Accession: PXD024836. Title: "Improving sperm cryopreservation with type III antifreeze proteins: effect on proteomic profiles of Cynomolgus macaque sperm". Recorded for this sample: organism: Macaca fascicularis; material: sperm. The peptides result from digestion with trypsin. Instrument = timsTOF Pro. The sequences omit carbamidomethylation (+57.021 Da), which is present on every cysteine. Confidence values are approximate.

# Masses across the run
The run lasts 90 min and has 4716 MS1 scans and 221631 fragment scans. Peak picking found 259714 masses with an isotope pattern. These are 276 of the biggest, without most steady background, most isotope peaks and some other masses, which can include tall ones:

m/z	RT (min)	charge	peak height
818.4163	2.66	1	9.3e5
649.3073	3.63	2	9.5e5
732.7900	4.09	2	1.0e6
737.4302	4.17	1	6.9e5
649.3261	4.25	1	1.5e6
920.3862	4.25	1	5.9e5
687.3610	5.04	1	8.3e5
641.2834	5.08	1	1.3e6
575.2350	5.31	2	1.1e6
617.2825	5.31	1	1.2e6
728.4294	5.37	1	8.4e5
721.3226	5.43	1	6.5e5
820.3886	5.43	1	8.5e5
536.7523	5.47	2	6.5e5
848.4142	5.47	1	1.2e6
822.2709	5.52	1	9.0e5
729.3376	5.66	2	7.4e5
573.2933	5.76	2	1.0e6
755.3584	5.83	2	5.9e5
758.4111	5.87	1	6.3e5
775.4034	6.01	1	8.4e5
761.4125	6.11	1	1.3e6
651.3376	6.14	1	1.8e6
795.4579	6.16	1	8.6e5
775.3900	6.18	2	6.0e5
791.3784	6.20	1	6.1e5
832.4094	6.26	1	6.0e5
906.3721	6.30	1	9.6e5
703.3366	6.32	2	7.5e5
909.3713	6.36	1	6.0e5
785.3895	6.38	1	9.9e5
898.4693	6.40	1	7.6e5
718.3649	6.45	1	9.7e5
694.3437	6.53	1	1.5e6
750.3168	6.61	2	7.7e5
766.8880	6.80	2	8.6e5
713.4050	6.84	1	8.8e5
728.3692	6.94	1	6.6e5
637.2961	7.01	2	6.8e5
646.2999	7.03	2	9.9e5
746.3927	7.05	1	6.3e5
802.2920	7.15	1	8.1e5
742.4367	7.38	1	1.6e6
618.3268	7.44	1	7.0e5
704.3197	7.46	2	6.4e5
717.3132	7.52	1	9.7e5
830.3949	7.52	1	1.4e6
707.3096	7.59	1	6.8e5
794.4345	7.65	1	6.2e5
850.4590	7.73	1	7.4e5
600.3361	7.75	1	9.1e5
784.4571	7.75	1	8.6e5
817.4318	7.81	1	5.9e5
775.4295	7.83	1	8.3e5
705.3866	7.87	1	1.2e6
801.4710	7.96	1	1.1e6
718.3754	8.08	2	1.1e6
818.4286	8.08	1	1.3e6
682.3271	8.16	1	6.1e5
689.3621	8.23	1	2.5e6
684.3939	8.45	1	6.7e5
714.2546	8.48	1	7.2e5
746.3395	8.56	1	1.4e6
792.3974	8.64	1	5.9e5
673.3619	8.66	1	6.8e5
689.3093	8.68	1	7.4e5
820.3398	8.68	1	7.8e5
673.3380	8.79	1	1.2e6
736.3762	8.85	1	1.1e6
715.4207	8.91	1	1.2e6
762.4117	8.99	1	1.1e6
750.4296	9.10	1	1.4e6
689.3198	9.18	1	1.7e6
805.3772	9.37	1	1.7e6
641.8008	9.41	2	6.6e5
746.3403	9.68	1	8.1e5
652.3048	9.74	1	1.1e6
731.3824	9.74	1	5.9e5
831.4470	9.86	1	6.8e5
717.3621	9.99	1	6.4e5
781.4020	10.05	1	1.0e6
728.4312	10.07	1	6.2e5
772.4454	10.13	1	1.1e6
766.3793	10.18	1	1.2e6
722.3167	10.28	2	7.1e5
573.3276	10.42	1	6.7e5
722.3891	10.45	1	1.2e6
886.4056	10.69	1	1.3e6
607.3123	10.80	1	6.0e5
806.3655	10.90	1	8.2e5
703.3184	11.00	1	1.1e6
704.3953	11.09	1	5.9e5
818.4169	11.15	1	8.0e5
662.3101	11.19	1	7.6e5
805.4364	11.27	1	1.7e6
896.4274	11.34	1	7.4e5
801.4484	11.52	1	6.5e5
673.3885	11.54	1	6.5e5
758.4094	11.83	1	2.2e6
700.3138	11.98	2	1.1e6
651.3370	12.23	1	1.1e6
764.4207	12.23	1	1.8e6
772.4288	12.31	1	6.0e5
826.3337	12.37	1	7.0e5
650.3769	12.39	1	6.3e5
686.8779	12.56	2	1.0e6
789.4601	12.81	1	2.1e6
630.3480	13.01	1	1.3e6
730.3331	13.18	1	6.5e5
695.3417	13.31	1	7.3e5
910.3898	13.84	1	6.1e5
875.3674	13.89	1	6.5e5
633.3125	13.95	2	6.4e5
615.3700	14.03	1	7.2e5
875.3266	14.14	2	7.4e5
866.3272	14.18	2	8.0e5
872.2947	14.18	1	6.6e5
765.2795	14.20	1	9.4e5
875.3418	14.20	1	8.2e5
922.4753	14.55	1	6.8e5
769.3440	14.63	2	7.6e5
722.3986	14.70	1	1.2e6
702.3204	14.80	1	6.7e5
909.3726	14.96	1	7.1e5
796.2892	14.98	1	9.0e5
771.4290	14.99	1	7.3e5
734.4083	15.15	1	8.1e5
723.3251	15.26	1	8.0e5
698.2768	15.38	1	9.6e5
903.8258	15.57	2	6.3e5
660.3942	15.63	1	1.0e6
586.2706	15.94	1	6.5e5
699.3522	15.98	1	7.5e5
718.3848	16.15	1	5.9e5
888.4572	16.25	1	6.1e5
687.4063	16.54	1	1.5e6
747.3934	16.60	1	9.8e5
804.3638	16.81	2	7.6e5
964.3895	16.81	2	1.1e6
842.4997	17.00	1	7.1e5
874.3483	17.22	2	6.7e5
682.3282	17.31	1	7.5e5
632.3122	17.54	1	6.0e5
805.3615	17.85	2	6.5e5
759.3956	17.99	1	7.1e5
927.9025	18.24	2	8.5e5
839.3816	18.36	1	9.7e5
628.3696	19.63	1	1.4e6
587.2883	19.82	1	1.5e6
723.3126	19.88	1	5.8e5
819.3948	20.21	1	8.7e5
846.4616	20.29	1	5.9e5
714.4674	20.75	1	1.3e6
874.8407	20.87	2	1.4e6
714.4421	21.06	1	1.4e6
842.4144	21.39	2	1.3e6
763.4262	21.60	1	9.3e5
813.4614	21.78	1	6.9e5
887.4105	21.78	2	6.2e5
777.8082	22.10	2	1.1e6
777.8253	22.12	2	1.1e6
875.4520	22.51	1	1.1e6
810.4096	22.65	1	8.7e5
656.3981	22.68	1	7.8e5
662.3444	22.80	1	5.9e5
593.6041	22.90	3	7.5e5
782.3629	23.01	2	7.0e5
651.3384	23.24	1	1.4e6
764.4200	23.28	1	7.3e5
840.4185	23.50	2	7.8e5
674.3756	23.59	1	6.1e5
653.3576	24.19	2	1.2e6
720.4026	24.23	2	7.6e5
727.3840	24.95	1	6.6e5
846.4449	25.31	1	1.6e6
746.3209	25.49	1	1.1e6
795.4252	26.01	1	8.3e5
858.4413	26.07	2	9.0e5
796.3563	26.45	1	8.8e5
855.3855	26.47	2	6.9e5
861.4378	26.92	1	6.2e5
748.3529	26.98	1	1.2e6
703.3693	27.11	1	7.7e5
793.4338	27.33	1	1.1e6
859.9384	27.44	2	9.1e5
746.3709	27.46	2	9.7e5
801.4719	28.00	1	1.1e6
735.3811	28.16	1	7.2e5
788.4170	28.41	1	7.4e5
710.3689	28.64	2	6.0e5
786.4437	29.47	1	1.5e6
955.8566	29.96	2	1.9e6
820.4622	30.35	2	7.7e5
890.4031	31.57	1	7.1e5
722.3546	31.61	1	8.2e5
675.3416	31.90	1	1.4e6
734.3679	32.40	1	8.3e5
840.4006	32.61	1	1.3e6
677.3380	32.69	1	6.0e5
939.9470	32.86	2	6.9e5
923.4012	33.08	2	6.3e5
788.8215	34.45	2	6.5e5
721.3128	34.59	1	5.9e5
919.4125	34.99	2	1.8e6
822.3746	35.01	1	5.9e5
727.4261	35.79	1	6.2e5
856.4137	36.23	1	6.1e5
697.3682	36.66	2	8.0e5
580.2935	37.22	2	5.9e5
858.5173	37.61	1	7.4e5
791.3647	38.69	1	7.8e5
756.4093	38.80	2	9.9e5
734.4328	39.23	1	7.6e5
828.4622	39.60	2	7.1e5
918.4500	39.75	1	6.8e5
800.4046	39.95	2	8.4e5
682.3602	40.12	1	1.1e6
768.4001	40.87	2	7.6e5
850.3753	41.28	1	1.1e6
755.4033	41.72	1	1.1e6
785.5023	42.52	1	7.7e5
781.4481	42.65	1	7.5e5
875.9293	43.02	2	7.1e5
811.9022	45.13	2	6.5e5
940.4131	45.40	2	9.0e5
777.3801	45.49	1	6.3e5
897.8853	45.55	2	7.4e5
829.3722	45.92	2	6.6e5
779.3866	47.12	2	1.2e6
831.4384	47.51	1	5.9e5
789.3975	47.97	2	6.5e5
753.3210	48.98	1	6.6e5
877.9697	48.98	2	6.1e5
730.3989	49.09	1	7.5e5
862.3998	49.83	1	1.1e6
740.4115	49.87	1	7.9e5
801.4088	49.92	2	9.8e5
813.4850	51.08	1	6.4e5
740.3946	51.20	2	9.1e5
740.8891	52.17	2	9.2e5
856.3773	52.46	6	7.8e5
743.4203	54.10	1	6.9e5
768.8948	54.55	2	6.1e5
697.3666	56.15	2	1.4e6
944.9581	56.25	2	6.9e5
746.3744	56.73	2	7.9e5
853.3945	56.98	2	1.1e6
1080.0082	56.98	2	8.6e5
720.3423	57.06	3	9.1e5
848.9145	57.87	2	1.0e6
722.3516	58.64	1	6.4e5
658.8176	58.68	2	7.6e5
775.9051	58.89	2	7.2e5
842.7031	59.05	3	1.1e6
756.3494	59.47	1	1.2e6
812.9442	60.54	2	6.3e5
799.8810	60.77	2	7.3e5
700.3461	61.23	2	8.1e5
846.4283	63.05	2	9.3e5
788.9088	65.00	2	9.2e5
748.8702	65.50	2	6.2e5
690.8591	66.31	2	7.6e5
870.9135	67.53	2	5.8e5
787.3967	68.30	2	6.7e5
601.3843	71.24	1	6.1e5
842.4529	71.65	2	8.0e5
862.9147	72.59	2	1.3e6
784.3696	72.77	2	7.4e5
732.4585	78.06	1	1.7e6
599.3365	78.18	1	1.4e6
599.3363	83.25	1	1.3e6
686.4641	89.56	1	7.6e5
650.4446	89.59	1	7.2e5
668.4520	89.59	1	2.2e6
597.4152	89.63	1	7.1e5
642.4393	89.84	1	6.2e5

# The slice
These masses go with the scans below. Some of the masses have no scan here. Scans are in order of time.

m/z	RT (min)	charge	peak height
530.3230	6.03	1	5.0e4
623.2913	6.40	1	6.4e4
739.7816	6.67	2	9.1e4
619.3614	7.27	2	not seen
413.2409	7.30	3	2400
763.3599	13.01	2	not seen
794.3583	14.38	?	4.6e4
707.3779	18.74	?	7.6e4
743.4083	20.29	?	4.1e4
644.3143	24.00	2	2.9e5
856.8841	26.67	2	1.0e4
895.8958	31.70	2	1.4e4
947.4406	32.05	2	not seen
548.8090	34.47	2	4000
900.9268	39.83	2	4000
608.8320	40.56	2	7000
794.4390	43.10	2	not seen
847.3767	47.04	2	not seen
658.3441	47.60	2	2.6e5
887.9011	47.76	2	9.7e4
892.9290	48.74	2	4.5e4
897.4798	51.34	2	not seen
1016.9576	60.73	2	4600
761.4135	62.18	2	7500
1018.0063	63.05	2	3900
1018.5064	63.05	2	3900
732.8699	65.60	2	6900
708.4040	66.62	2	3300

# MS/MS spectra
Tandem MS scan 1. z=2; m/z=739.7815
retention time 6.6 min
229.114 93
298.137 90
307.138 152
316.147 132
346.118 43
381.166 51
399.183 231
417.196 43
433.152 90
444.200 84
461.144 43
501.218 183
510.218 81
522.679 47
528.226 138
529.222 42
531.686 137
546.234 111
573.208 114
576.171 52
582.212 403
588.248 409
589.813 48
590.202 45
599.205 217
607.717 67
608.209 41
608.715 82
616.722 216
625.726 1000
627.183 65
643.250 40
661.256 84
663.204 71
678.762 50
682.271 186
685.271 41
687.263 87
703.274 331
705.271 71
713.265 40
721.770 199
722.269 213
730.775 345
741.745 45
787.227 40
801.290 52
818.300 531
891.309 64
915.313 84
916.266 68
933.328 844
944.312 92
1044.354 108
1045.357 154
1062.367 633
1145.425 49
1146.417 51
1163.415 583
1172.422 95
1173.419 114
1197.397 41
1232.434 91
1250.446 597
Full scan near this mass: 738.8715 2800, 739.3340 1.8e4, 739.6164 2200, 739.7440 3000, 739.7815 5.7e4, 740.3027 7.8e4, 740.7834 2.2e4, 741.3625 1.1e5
Labelled peaks:
b2	229.114
b3-18	298.137
y2	307.138
b3	316.147
internal TED	346.118
b4-18	399.183
b4	417.196
internal STED	433.152
y3	444.200
internal TEDD	461.144
y4	501.218
y9-18(2+)	522.679
b5-18	528.226
y9(2+)	531.686
b5	546.234
y10-18(2+)	573.208
y10(2+)	582.212
y5	588.248
y11-18(2+)	616.722
y11(2+)	625.726
b6-18	643.250
b6	661.256
y12(2+)	682.271
y6-18	685.271
y6	703.274
precursor-18(2+)	730.775
y7	818.300
b8	891.309
y8-18	915.313
y8	933.328
y9-18	1044.354
y9	1062.367
y10	1163.415
b11	1172.422
b11 iso1	1173.419
y11-18	1232.434
y11	1250.446
Peptide: DLSTEDDDSGHCK
Posterior probability: 99%
Runners-up: none

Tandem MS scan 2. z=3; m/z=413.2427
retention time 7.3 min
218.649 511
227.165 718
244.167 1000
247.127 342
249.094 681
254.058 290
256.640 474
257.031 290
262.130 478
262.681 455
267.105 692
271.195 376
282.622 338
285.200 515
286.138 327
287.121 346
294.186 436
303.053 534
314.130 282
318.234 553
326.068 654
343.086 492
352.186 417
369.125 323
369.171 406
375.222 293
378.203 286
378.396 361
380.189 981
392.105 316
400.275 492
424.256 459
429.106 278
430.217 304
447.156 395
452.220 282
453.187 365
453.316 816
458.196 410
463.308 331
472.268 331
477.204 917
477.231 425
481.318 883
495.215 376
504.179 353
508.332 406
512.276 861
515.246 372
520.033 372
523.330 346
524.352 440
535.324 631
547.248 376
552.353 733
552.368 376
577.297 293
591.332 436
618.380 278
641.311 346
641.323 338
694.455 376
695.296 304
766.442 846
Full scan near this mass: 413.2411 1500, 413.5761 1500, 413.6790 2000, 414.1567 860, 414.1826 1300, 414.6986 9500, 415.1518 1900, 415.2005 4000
Labelled peaks:
y2	244.167
b2	285.200
b7-17(2+)	375.222
b4-18	463.308
y4	472.268
b4	481.318
b5-17	535.324
b5	552.368
b7	766.442
Peptide: RKPVAVDLDPK
Posterior probability: 90%
Runners-up: none

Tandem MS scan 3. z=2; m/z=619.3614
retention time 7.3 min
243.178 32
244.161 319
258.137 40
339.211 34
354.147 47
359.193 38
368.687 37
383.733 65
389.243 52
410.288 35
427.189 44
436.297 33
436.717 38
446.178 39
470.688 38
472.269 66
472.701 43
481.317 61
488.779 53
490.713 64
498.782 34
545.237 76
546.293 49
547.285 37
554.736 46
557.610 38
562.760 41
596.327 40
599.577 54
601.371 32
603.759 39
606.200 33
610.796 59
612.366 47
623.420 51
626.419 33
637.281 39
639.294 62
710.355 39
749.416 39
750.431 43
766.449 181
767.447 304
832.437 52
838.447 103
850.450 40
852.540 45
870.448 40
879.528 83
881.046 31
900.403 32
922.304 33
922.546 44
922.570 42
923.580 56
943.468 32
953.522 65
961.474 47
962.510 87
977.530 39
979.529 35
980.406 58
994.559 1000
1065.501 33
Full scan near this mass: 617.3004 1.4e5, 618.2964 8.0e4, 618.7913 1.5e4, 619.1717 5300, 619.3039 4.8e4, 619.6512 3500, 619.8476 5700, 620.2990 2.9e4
Same neutral mass as scan 2, at another charge and at about the same time. The peaks in common include scan 2's b4, b7, y2 and y4.
Labelled peaks:
y2	244.161
y3	359.193
b7(2+)	383.733
y4	472.269
b4	481.317
b9-18(2+)	488.779
b7-17	749.416
b7	766.449
y8-18	838.447
b8	879.528
y9	953.522
b9-17	977.530
b9	994.559
Peptide: RKPVAVDLDPK
Posterior probability: 99%
Runners-up: none

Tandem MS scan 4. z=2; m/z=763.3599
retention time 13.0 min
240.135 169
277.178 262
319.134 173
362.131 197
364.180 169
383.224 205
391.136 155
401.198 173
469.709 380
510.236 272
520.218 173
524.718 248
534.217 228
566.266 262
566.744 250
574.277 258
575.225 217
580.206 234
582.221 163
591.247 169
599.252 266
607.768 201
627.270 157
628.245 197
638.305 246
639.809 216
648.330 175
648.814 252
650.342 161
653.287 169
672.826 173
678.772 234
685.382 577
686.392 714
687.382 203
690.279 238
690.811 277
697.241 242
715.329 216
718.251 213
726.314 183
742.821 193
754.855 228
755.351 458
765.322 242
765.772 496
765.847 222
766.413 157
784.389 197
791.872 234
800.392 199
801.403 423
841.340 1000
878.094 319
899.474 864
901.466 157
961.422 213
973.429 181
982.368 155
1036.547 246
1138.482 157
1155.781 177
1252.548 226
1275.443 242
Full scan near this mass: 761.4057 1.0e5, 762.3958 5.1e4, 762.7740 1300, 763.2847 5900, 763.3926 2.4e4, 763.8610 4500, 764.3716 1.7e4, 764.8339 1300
Labelled peaks:
b3	362.131
b8(2+)	469.709
b9(2+)	534.217
y10-17(2+)	574.277
y11-18(2+)	638.305
y6	685.382
b6	726.314
precursor-17(2+)	754.855
y7	800.392
b7	841.340
y8	899.474
y9	1036.547
b10	1138.482
Peptide: TMEQHVDPEALQK
Posterior probability: 99%
Runners-up: none

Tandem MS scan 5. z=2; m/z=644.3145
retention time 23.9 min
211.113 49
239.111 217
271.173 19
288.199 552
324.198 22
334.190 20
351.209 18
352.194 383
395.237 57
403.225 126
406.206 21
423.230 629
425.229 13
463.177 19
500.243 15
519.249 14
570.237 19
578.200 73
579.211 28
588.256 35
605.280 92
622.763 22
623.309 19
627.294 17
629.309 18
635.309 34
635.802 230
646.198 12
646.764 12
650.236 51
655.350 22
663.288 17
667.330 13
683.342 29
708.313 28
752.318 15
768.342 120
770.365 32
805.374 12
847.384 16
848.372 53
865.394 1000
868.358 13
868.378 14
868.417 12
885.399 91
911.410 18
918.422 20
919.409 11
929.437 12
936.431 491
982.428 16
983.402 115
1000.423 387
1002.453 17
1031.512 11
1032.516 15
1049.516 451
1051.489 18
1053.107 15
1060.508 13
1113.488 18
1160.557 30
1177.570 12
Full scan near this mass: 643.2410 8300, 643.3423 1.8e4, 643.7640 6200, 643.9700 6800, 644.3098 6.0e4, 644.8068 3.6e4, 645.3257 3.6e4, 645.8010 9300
Labelled peaks: no assignments
Peptide: no reliable match

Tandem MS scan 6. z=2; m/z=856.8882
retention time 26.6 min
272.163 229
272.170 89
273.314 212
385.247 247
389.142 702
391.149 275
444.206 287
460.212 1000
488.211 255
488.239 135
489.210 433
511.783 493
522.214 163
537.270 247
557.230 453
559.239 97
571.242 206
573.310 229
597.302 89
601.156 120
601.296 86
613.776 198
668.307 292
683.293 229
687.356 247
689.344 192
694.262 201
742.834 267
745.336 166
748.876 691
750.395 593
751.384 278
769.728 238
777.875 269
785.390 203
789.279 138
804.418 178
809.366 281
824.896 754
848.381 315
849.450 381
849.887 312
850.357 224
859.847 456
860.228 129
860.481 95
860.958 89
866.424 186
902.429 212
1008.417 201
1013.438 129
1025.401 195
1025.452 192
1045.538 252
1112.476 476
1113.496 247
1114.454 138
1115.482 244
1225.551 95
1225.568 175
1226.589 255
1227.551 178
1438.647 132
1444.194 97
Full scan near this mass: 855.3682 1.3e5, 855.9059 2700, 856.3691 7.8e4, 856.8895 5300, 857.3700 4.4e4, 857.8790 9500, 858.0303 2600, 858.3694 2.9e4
Labelled peaks:
y2	272.170
y3	385.247
b3	389.142
b4	488.211
b5	601.296
y7	750.395
precursor-17(2+)	848.381
y9-17	1008.417
y9	1025.452
y10	1112.476
y11	1225.568
Peptide: VCEVLSCDHNGGLPR
Posterior probability: 85%
Runners-up: something unlisted (15%)

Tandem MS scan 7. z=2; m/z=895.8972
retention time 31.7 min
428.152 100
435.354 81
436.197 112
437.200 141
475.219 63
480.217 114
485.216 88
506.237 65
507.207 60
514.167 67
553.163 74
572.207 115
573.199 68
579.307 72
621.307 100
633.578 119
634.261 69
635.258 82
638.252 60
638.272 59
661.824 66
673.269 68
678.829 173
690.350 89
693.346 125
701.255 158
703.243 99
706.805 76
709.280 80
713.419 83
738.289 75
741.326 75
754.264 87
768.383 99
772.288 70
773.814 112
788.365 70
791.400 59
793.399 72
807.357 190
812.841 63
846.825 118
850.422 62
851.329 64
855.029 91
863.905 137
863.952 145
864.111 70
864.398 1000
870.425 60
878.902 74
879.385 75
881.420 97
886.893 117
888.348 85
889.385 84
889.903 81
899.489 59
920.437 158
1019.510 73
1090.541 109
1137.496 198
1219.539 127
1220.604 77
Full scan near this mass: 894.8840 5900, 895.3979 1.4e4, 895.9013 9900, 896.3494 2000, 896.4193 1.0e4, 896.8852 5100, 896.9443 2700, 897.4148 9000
Labelled peaks:
y4	506.237
b5	572.207
y12(2+)	678.829
b6	701.255
b7-18	754.264
b7	772.288
y7	791.400
b8-64	807.357
precursor-64(2+)	863.905
precursor-18(2+)	886.893
y8	920.437
y9	1019.510
y10	1090.541
Peptide: SEM(ox)AHEAVELTAAEMR
Posterior probability: 90%
Runners-up: none

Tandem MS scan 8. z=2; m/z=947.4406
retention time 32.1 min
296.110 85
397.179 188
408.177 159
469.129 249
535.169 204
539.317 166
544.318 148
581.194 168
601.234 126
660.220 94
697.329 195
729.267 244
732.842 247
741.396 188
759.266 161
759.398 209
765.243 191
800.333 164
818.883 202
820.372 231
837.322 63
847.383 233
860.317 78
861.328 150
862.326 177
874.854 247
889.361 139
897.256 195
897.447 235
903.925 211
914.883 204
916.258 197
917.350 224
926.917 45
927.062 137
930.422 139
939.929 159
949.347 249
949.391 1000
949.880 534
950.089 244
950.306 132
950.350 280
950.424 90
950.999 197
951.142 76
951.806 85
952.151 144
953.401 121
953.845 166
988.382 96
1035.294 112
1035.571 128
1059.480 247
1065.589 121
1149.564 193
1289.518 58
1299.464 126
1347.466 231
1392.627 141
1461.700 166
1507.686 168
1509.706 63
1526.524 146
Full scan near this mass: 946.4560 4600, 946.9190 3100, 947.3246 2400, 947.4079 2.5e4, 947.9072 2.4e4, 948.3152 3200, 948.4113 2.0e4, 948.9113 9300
Labelled peaks:
y4	544.318
y6-18	741.396
y6	759.398
y13(2+)	818.883
y14(2+)	847.383
b8	860.317
y15(2+)	903.925
y12	1507.686
Peptide: SLGEDDQDKFSQLQQR
Posterior probability: 90%
Runners-up: none

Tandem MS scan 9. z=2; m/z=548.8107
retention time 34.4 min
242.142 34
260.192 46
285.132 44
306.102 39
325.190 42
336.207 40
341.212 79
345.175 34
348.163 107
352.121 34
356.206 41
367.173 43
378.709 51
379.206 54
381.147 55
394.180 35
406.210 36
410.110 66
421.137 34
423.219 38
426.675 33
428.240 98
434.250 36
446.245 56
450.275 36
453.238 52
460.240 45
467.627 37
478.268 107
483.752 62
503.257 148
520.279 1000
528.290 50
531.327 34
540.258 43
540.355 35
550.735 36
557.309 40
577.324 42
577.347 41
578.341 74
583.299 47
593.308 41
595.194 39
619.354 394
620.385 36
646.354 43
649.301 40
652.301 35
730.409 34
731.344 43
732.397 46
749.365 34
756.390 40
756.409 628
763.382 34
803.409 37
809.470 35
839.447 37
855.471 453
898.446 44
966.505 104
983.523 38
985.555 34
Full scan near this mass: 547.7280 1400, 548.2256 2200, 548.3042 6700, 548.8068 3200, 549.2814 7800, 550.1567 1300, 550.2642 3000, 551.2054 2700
Labelled peaks:
b2	242.142
b3	341.212
y6(2+)	378.709
y3-17	406.210
y7(2+)	428.240
a4	450.275
b8-17(2+)	453.238
b4	478.268
y8-17(2+)	483.752
y4-17	503.257
y4	520.279
b5	577.347
y5	619.354
y6	756.409
y7	855.471
y8-17	966.505
y8	983.523
Peptide: LQVHVPTFR
Posterior probability: 99%
Runners-up: none

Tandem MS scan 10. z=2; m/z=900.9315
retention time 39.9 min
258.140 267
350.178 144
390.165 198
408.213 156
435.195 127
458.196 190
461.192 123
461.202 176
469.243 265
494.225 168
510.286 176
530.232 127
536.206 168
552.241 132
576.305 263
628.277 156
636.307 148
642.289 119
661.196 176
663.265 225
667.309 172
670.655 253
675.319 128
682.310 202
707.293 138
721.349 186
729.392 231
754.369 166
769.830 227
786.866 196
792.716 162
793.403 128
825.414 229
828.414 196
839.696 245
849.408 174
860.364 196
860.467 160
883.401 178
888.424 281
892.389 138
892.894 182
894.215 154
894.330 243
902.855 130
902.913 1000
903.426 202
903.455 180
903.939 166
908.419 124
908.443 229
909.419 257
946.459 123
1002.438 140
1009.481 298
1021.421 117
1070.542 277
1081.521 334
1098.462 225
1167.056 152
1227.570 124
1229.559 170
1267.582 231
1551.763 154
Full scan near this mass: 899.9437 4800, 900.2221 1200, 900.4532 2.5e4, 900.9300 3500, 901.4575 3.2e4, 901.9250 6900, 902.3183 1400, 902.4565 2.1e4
Labelled peaks:
y2-18	258.140
b4	461.202
b5-64	510.286
b6	721.349
y8	908.443
y9	1009.481
y11	1227.570
Peptide: IAEM(ox)LFATPPSSTYEK
Posterior probability: 90%
Runners-up: none

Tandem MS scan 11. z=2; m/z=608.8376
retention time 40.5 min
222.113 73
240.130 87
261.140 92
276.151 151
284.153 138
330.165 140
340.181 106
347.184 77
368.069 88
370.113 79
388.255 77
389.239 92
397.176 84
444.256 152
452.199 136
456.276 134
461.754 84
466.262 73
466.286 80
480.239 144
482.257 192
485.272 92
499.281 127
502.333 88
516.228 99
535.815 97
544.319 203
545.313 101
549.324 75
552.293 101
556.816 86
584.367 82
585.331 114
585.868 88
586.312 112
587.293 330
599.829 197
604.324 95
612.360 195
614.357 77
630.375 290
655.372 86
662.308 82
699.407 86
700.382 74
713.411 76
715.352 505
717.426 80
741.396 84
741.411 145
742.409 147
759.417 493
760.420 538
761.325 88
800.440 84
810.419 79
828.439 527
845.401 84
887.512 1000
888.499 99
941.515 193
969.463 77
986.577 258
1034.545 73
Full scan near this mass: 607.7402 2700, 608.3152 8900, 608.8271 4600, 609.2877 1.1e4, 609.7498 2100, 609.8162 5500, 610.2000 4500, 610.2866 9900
Labelled peaks:
y2	276.151
b3	330.165
y3	389.239
y7(2+)	444.256
y8-17(2+)	485.272
internal KEQL	499.281
y4	502.333
y9-17(2+)	535.815
y9(2+)	544.319
b5	587.293
precursor-18(2+)	599.829
y5-18	612.360
y5	630.375
b6	715.352
y6-18	741.411
y6-17	742.409
y6	759.417
a7	800.440
b7-18	810.419
b7	828.439
y7	887.512
b8	941.515
y8	986.577
Peptide: (ac)-STVKEQLIEK
Posterior probability: 99%
Runners-up: none

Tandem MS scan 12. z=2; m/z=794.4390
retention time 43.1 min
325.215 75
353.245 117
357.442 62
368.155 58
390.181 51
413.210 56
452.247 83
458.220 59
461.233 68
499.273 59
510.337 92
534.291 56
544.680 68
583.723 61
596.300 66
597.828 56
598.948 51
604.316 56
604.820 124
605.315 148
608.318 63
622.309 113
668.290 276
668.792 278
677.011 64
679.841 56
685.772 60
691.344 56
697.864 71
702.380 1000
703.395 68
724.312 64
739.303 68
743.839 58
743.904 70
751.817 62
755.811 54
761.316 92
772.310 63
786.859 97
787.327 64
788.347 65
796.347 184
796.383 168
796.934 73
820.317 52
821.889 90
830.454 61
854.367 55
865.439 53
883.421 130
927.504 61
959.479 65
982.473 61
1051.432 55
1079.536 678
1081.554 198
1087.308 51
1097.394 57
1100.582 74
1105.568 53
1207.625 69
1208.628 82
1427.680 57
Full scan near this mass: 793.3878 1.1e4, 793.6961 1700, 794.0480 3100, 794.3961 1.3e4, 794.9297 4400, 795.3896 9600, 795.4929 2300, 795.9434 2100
Labelled peaks:
y11(2+)	604.316
y6	622.309
y13(2+)	702.380
y8	883.421
y9	982.473
y10	1079.536
y11	1207.625
y11 iso1	1208.628
Peptide: LAPVKPVNFVSSSSR
Posterior probability: 90%
Runners-up: none

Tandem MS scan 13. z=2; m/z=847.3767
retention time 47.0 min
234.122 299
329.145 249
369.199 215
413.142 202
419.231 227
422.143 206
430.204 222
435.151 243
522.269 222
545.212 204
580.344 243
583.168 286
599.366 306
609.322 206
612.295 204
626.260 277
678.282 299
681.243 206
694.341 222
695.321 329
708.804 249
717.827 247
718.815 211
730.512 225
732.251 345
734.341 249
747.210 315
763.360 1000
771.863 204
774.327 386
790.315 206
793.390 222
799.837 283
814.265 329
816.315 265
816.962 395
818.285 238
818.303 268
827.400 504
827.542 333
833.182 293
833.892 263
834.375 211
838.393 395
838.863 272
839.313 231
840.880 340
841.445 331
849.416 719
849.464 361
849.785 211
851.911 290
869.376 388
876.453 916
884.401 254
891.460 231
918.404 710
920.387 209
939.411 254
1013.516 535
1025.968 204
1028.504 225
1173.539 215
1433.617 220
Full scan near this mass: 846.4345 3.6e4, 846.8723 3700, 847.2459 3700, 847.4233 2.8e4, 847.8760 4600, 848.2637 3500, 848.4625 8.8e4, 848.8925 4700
Labelled peaks:
a2	234.122
b3	422.143
b5	681.243
y7	763.360
b6	818.303
precursor-17(2+)	838.863
y8	876.453
y9	1013.516
y10	1173.539
Peptide: NFCVCHLATGDMLR
Posterior probability: 70%
Runners-up: something unlisted (30%)

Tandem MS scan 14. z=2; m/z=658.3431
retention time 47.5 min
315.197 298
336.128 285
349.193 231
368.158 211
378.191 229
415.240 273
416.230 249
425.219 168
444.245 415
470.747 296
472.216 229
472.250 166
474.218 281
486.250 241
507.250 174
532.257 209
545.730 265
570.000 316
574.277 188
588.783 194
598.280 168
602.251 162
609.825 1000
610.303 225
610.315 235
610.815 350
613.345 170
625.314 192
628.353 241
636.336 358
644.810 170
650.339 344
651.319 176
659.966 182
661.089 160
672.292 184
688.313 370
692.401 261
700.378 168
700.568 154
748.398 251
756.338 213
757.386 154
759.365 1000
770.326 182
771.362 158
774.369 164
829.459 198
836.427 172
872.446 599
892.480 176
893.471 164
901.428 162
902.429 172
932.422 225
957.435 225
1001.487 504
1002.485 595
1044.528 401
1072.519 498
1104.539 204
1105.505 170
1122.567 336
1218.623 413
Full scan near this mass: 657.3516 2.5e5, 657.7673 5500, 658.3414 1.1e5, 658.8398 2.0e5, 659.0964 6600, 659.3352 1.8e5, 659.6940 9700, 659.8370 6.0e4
Labelled peaks:
y3	315.197
y4	444.245
y12(2+)	609.825
y6	628.353
b7	688.313
b8	759.365
b9	872.446
y8	892.480
b10	1001.487
b10 iso1	1002.485
a11	1044.528
b11	1072.519
y11-17	1104.539
y12	1218.623
Peptide: PPGATYTAIEAPK
Posterior probability: 95%
Runners-up: none

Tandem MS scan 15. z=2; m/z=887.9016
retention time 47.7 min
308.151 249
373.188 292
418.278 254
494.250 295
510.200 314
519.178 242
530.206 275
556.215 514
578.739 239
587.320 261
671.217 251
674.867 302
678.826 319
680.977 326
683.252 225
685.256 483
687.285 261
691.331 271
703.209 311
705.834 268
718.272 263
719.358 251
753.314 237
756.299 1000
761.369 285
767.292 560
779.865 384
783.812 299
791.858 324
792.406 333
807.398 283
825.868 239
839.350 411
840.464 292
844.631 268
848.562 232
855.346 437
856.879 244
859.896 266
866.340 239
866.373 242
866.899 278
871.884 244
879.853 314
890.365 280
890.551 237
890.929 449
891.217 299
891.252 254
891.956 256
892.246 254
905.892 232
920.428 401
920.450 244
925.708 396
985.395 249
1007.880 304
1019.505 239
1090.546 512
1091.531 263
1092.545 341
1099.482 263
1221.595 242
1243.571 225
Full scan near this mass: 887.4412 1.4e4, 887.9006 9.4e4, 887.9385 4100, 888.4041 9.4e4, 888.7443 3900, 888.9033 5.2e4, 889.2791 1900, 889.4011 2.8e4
Against scan 7, this peptide measures about 15.99 Da lighter. The peaks in common include that scan's y8, y9, y10 and y12(2+). Moved by the same mass: scan 7's b5 to 556.215, b6 to 685.256, b7 to 756.299.
Labelled peaks:
b5	556.215
y12(2+)	678.826
b6	685.256
y13-17(2+)	705.834
b7	756.299
y14(2+)	779.865
y8	920.450
y9	1019.505
y10	1090.546
Peptide: SEMAHEAVELTAAEMR
Posterior probability: 80%
Runners-up: something unlisted (20%)

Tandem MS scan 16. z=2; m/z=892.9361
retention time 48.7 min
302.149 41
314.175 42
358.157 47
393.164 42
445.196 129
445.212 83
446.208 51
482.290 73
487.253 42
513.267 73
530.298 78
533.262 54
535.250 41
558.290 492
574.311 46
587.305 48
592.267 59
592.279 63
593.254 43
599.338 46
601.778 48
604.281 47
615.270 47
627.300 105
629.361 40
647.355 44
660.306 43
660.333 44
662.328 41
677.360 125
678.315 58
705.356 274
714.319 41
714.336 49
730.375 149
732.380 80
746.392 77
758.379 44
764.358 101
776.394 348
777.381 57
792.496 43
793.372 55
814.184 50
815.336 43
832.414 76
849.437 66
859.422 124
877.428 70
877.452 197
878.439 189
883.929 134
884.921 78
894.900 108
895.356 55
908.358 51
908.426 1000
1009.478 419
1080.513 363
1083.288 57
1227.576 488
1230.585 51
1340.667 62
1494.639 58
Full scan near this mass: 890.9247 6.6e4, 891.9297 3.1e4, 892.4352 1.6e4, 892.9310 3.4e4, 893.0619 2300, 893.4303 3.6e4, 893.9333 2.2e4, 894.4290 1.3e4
Relative to scan 10, this peptide measures about 15.99 Da lighter. The peaks in common include scan 10's y8, y9 and y11. Shifted by that mass: that scan's b4 to 445.212, b6 to 705.356.
Labelled peaks:
b3	314.175
b4	445.212
y8-17(2+)	446.208
a5	530.298
b5	558.290
y5	627.300
y12-17(2+)	662.328
a6	677.360
b6	705.356
y6	714.336
b7-18	758.379
b7	776.394
y7-18	793.372
b8-18	859.422
b8	877.452
precursor-18(2+)	883.929
y8	908.426
y9	1009.478
y10	1080.513
y11	1227.576
y12	1340.667
Peptide: IAEMLFATPPSSTYEK
Posterior probability: 99%
Runners-up: none

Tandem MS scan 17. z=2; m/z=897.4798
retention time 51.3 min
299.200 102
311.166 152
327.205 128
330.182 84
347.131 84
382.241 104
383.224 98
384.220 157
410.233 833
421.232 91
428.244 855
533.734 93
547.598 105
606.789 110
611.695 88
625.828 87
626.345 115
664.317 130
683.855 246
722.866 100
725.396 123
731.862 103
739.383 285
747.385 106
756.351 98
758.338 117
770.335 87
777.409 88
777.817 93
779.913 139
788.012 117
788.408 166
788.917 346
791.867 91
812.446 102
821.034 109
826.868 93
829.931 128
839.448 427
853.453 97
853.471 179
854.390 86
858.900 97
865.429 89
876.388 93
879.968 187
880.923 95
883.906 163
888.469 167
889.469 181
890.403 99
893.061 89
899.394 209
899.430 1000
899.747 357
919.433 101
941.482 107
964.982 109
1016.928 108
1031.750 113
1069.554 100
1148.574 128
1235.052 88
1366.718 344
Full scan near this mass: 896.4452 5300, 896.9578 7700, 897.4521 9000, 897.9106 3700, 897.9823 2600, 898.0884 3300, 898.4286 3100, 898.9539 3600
Labelled peaks:
b4	327.205
b5-18	410.233
b5	428.244
y12-18(2+)	626.345
y13(2+)	683.855
y14-18(2+)	725.396
b16(2+)	788.408
b9	812.446
b17-18(2+)	829.931
y8	853.471
precursor-18(2+)	888.469
b10	941.482
y10	1069.554
y13	1366.718
Peptide: VGGLTPSLSEPHSTLVTV
Posterior probability: 55%
Runners-up: something unlisted (45%)

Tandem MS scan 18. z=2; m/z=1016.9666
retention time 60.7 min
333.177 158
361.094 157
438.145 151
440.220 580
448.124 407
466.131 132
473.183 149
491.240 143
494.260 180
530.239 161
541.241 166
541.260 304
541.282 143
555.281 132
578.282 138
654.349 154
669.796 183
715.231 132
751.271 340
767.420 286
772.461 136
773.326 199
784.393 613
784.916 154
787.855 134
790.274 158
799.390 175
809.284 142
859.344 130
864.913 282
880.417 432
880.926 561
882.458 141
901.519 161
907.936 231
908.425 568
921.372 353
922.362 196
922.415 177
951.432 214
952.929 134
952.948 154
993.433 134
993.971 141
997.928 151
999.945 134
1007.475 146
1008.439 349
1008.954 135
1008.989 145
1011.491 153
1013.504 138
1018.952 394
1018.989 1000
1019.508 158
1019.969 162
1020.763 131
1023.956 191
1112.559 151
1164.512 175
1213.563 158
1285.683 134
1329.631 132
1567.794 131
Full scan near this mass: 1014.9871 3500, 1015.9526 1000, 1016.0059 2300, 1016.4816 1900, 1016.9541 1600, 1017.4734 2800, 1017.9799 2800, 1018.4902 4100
Labelled peaks:
a4	438.145
y4	440.220
b4-18	448.124
b4	466.131
y5	541.282
y6	654.349
b7	751.271
y7	767.420
y15(2+)	784.393
b8-18	790.274
y8	882.458
y17(2+)	907.936
b9	921.372
b17(2+)	922.415
precursor-17(2+)	1008.439
y9	1011.491
y10	1112.559
y15	1567.794
Peptide: SMSCPSTGLTEDILTHIGN
Posterior probability: 99%
Runners-up: none

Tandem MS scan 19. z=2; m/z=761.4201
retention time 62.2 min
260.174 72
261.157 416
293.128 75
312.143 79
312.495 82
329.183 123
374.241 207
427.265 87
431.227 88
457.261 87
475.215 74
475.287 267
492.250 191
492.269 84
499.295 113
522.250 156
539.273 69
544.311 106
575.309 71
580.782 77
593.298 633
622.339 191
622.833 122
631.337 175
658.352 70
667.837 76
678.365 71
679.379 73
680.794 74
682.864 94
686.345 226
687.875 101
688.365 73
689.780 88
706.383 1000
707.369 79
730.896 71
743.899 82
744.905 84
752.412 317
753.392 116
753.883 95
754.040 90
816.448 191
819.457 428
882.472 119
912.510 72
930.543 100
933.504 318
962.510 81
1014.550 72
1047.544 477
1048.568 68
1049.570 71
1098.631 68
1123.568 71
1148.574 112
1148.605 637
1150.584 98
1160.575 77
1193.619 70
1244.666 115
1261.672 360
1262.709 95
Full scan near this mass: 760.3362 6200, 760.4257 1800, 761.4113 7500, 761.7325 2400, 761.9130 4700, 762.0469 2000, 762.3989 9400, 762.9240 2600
Labelled peaks:
b2	261.157
y3	329.183
b3	374.241
y4-17	475.215
b4	475.287
y4	492.250
y5	593.298
y11-18(2+)	622.339
y11-17(2+)	622.833
y11(2+)	631.337
y12-17(2+)	679.379
b6-17	686.345
y12(2+)	687.875
y6-18	688.365
y6	706.383
precursor-18(2+)	752.412
b7	816.448
y7	819.457
b8-17	912.510
y8	933.504
y9	1047.544
y10	1148.605
y11-17	1244.666
y11	1261.672
Peptide: FLLTNNLLTYGPR
Posterior probability: 99%
Runners-up: none

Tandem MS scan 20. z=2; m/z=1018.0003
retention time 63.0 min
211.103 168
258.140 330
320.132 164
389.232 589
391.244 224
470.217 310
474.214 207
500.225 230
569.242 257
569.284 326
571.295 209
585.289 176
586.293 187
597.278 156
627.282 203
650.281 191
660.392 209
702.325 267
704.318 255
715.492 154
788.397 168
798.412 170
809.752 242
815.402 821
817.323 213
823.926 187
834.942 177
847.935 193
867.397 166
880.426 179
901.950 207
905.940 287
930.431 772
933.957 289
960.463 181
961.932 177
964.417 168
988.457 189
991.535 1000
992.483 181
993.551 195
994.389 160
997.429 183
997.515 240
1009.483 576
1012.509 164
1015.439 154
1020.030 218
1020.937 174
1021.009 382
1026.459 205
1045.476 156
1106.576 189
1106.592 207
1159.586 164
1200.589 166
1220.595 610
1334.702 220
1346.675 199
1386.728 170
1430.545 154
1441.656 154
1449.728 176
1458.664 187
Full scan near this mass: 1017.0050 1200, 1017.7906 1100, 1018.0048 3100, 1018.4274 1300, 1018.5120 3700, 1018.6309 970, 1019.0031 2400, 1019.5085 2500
Labelled peaks:
b3	258.140
y3	389.232
b5	474.214
b6-18	569.284
y6	660.392
b7	702.325
b8	815.402
y16-18(2+)	880.426
b9	930.431
y9	991.535
precursor-17(2+)	1009.483
b10-18	1026.459
y11	1220.595
Peptide: AVSESLDIDNPSFASIIEK
Posterior probability: 90%
Runners-up: none

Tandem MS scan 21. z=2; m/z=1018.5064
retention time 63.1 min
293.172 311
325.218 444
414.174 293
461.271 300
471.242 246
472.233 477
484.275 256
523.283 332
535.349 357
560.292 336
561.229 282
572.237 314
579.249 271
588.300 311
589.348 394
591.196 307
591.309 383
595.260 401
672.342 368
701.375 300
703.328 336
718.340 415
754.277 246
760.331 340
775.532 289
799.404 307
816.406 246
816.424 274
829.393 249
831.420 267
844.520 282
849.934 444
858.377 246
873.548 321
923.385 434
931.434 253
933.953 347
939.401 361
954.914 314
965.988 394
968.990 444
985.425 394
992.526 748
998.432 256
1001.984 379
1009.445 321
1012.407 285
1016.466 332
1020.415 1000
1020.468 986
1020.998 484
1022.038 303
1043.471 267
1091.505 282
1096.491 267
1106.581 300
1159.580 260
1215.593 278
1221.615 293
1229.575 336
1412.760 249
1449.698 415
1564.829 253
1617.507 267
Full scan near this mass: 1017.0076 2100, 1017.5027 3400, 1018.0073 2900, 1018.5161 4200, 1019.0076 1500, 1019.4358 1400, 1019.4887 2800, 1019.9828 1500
Labelled peaks: no assignments
Peptide: not identified

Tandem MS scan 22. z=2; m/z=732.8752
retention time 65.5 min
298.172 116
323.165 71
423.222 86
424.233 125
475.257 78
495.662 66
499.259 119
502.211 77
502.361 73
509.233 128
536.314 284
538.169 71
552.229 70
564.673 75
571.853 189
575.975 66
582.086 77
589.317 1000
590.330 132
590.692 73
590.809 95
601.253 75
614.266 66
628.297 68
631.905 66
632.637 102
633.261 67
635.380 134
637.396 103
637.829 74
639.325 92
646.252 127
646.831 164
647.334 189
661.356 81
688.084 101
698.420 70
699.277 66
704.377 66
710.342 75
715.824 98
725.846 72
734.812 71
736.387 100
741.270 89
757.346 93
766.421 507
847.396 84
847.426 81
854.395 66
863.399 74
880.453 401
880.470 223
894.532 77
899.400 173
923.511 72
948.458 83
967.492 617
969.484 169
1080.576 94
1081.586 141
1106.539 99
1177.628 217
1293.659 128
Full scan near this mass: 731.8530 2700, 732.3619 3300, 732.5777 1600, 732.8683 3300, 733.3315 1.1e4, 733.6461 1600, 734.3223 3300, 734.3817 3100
Labelled peaks:
internal PLS	298.172
y4	536.314
y10(2+)	589.317
y5	635.380
y11-18(2+)	637.829
y11(2+)	646.831
y11(2+) iso1	647.334
y6	766.421
y7	880.470
y8	967.492
y9	1080.576
y10	1177.628
Peptide: TADPLSNMVLTFR
Posterior probability: 99%
Runners-up: none

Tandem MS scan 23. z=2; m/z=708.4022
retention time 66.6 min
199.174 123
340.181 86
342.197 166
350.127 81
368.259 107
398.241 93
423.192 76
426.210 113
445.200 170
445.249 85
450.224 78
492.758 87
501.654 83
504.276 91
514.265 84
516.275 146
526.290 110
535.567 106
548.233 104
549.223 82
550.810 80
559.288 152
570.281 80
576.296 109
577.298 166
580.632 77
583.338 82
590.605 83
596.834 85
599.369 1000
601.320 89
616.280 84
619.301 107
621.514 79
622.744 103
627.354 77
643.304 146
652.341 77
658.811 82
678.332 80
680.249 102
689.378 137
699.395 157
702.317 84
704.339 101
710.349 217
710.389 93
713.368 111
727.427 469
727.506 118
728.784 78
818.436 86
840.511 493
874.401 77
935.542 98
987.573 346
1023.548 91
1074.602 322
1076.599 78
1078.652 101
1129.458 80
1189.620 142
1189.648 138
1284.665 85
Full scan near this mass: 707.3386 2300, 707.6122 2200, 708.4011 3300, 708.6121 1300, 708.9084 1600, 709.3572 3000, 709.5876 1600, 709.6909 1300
Labelled peaks:
internal PEL	340.181
b3	342.197
b5	576.296
y5	599.369
b6	689.378
precursor-18(2+)	699.395
y6	727.427
y7	840.511
y8	987.573
y9	1074.602
y10	1189.620
Peptide: LLDSFLQPELIK
Posterior probability: 99%
Runners-up: none

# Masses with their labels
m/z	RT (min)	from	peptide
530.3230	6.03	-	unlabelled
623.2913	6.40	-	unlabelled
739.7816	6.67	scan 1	DLSTEDDDSGHCK
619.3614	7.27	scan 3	RKPVAVDLDPK
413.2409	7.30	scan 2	RKPVAVDLDPK
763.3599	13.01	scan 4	TMEQHVDPEALQK
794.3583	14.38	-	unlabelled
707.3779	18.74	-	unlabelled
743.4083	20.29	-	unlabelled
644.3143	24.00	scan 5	unlabelled
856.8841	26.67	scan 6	VCEVLSCDHNGGLPR
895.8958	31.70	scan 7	SEM(ox)AHEAVELTAAEMR
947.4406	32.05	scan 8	SLGEDDQDKFSQLQQR
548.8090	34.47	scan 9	LQVHVPTFR
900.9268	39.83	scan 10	IAEM(ox)LFATPPSSTYEK
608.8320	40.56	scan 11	(ac)-STVKEQLIEK
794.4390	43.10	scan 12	LAPVKPVNFVSSSSR
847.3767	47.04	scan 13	NFCVCHLATGDMLR (uncertain)
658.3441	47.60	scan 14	PPGATYTAIEAPK
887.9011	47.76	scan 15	SEMAHEAVELTAAEMR (uncertain)
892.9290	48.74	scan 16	IAEMLFATPPSSTYEK
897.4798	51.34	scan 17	VGGLTPSLSEPHSTLVTV (uncertain)
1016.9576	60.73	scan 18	SMSCPSTGLTEDILTHIGN
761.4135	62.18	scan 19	FLLTNNLLTYGPR
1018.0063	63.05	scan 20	AVSESLDIDNPSFASIIEK
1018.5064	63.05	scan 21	unlabelled
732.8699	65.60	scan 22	TADPLSNMVLTFR
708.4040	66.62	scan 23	LLDSFLQPELIK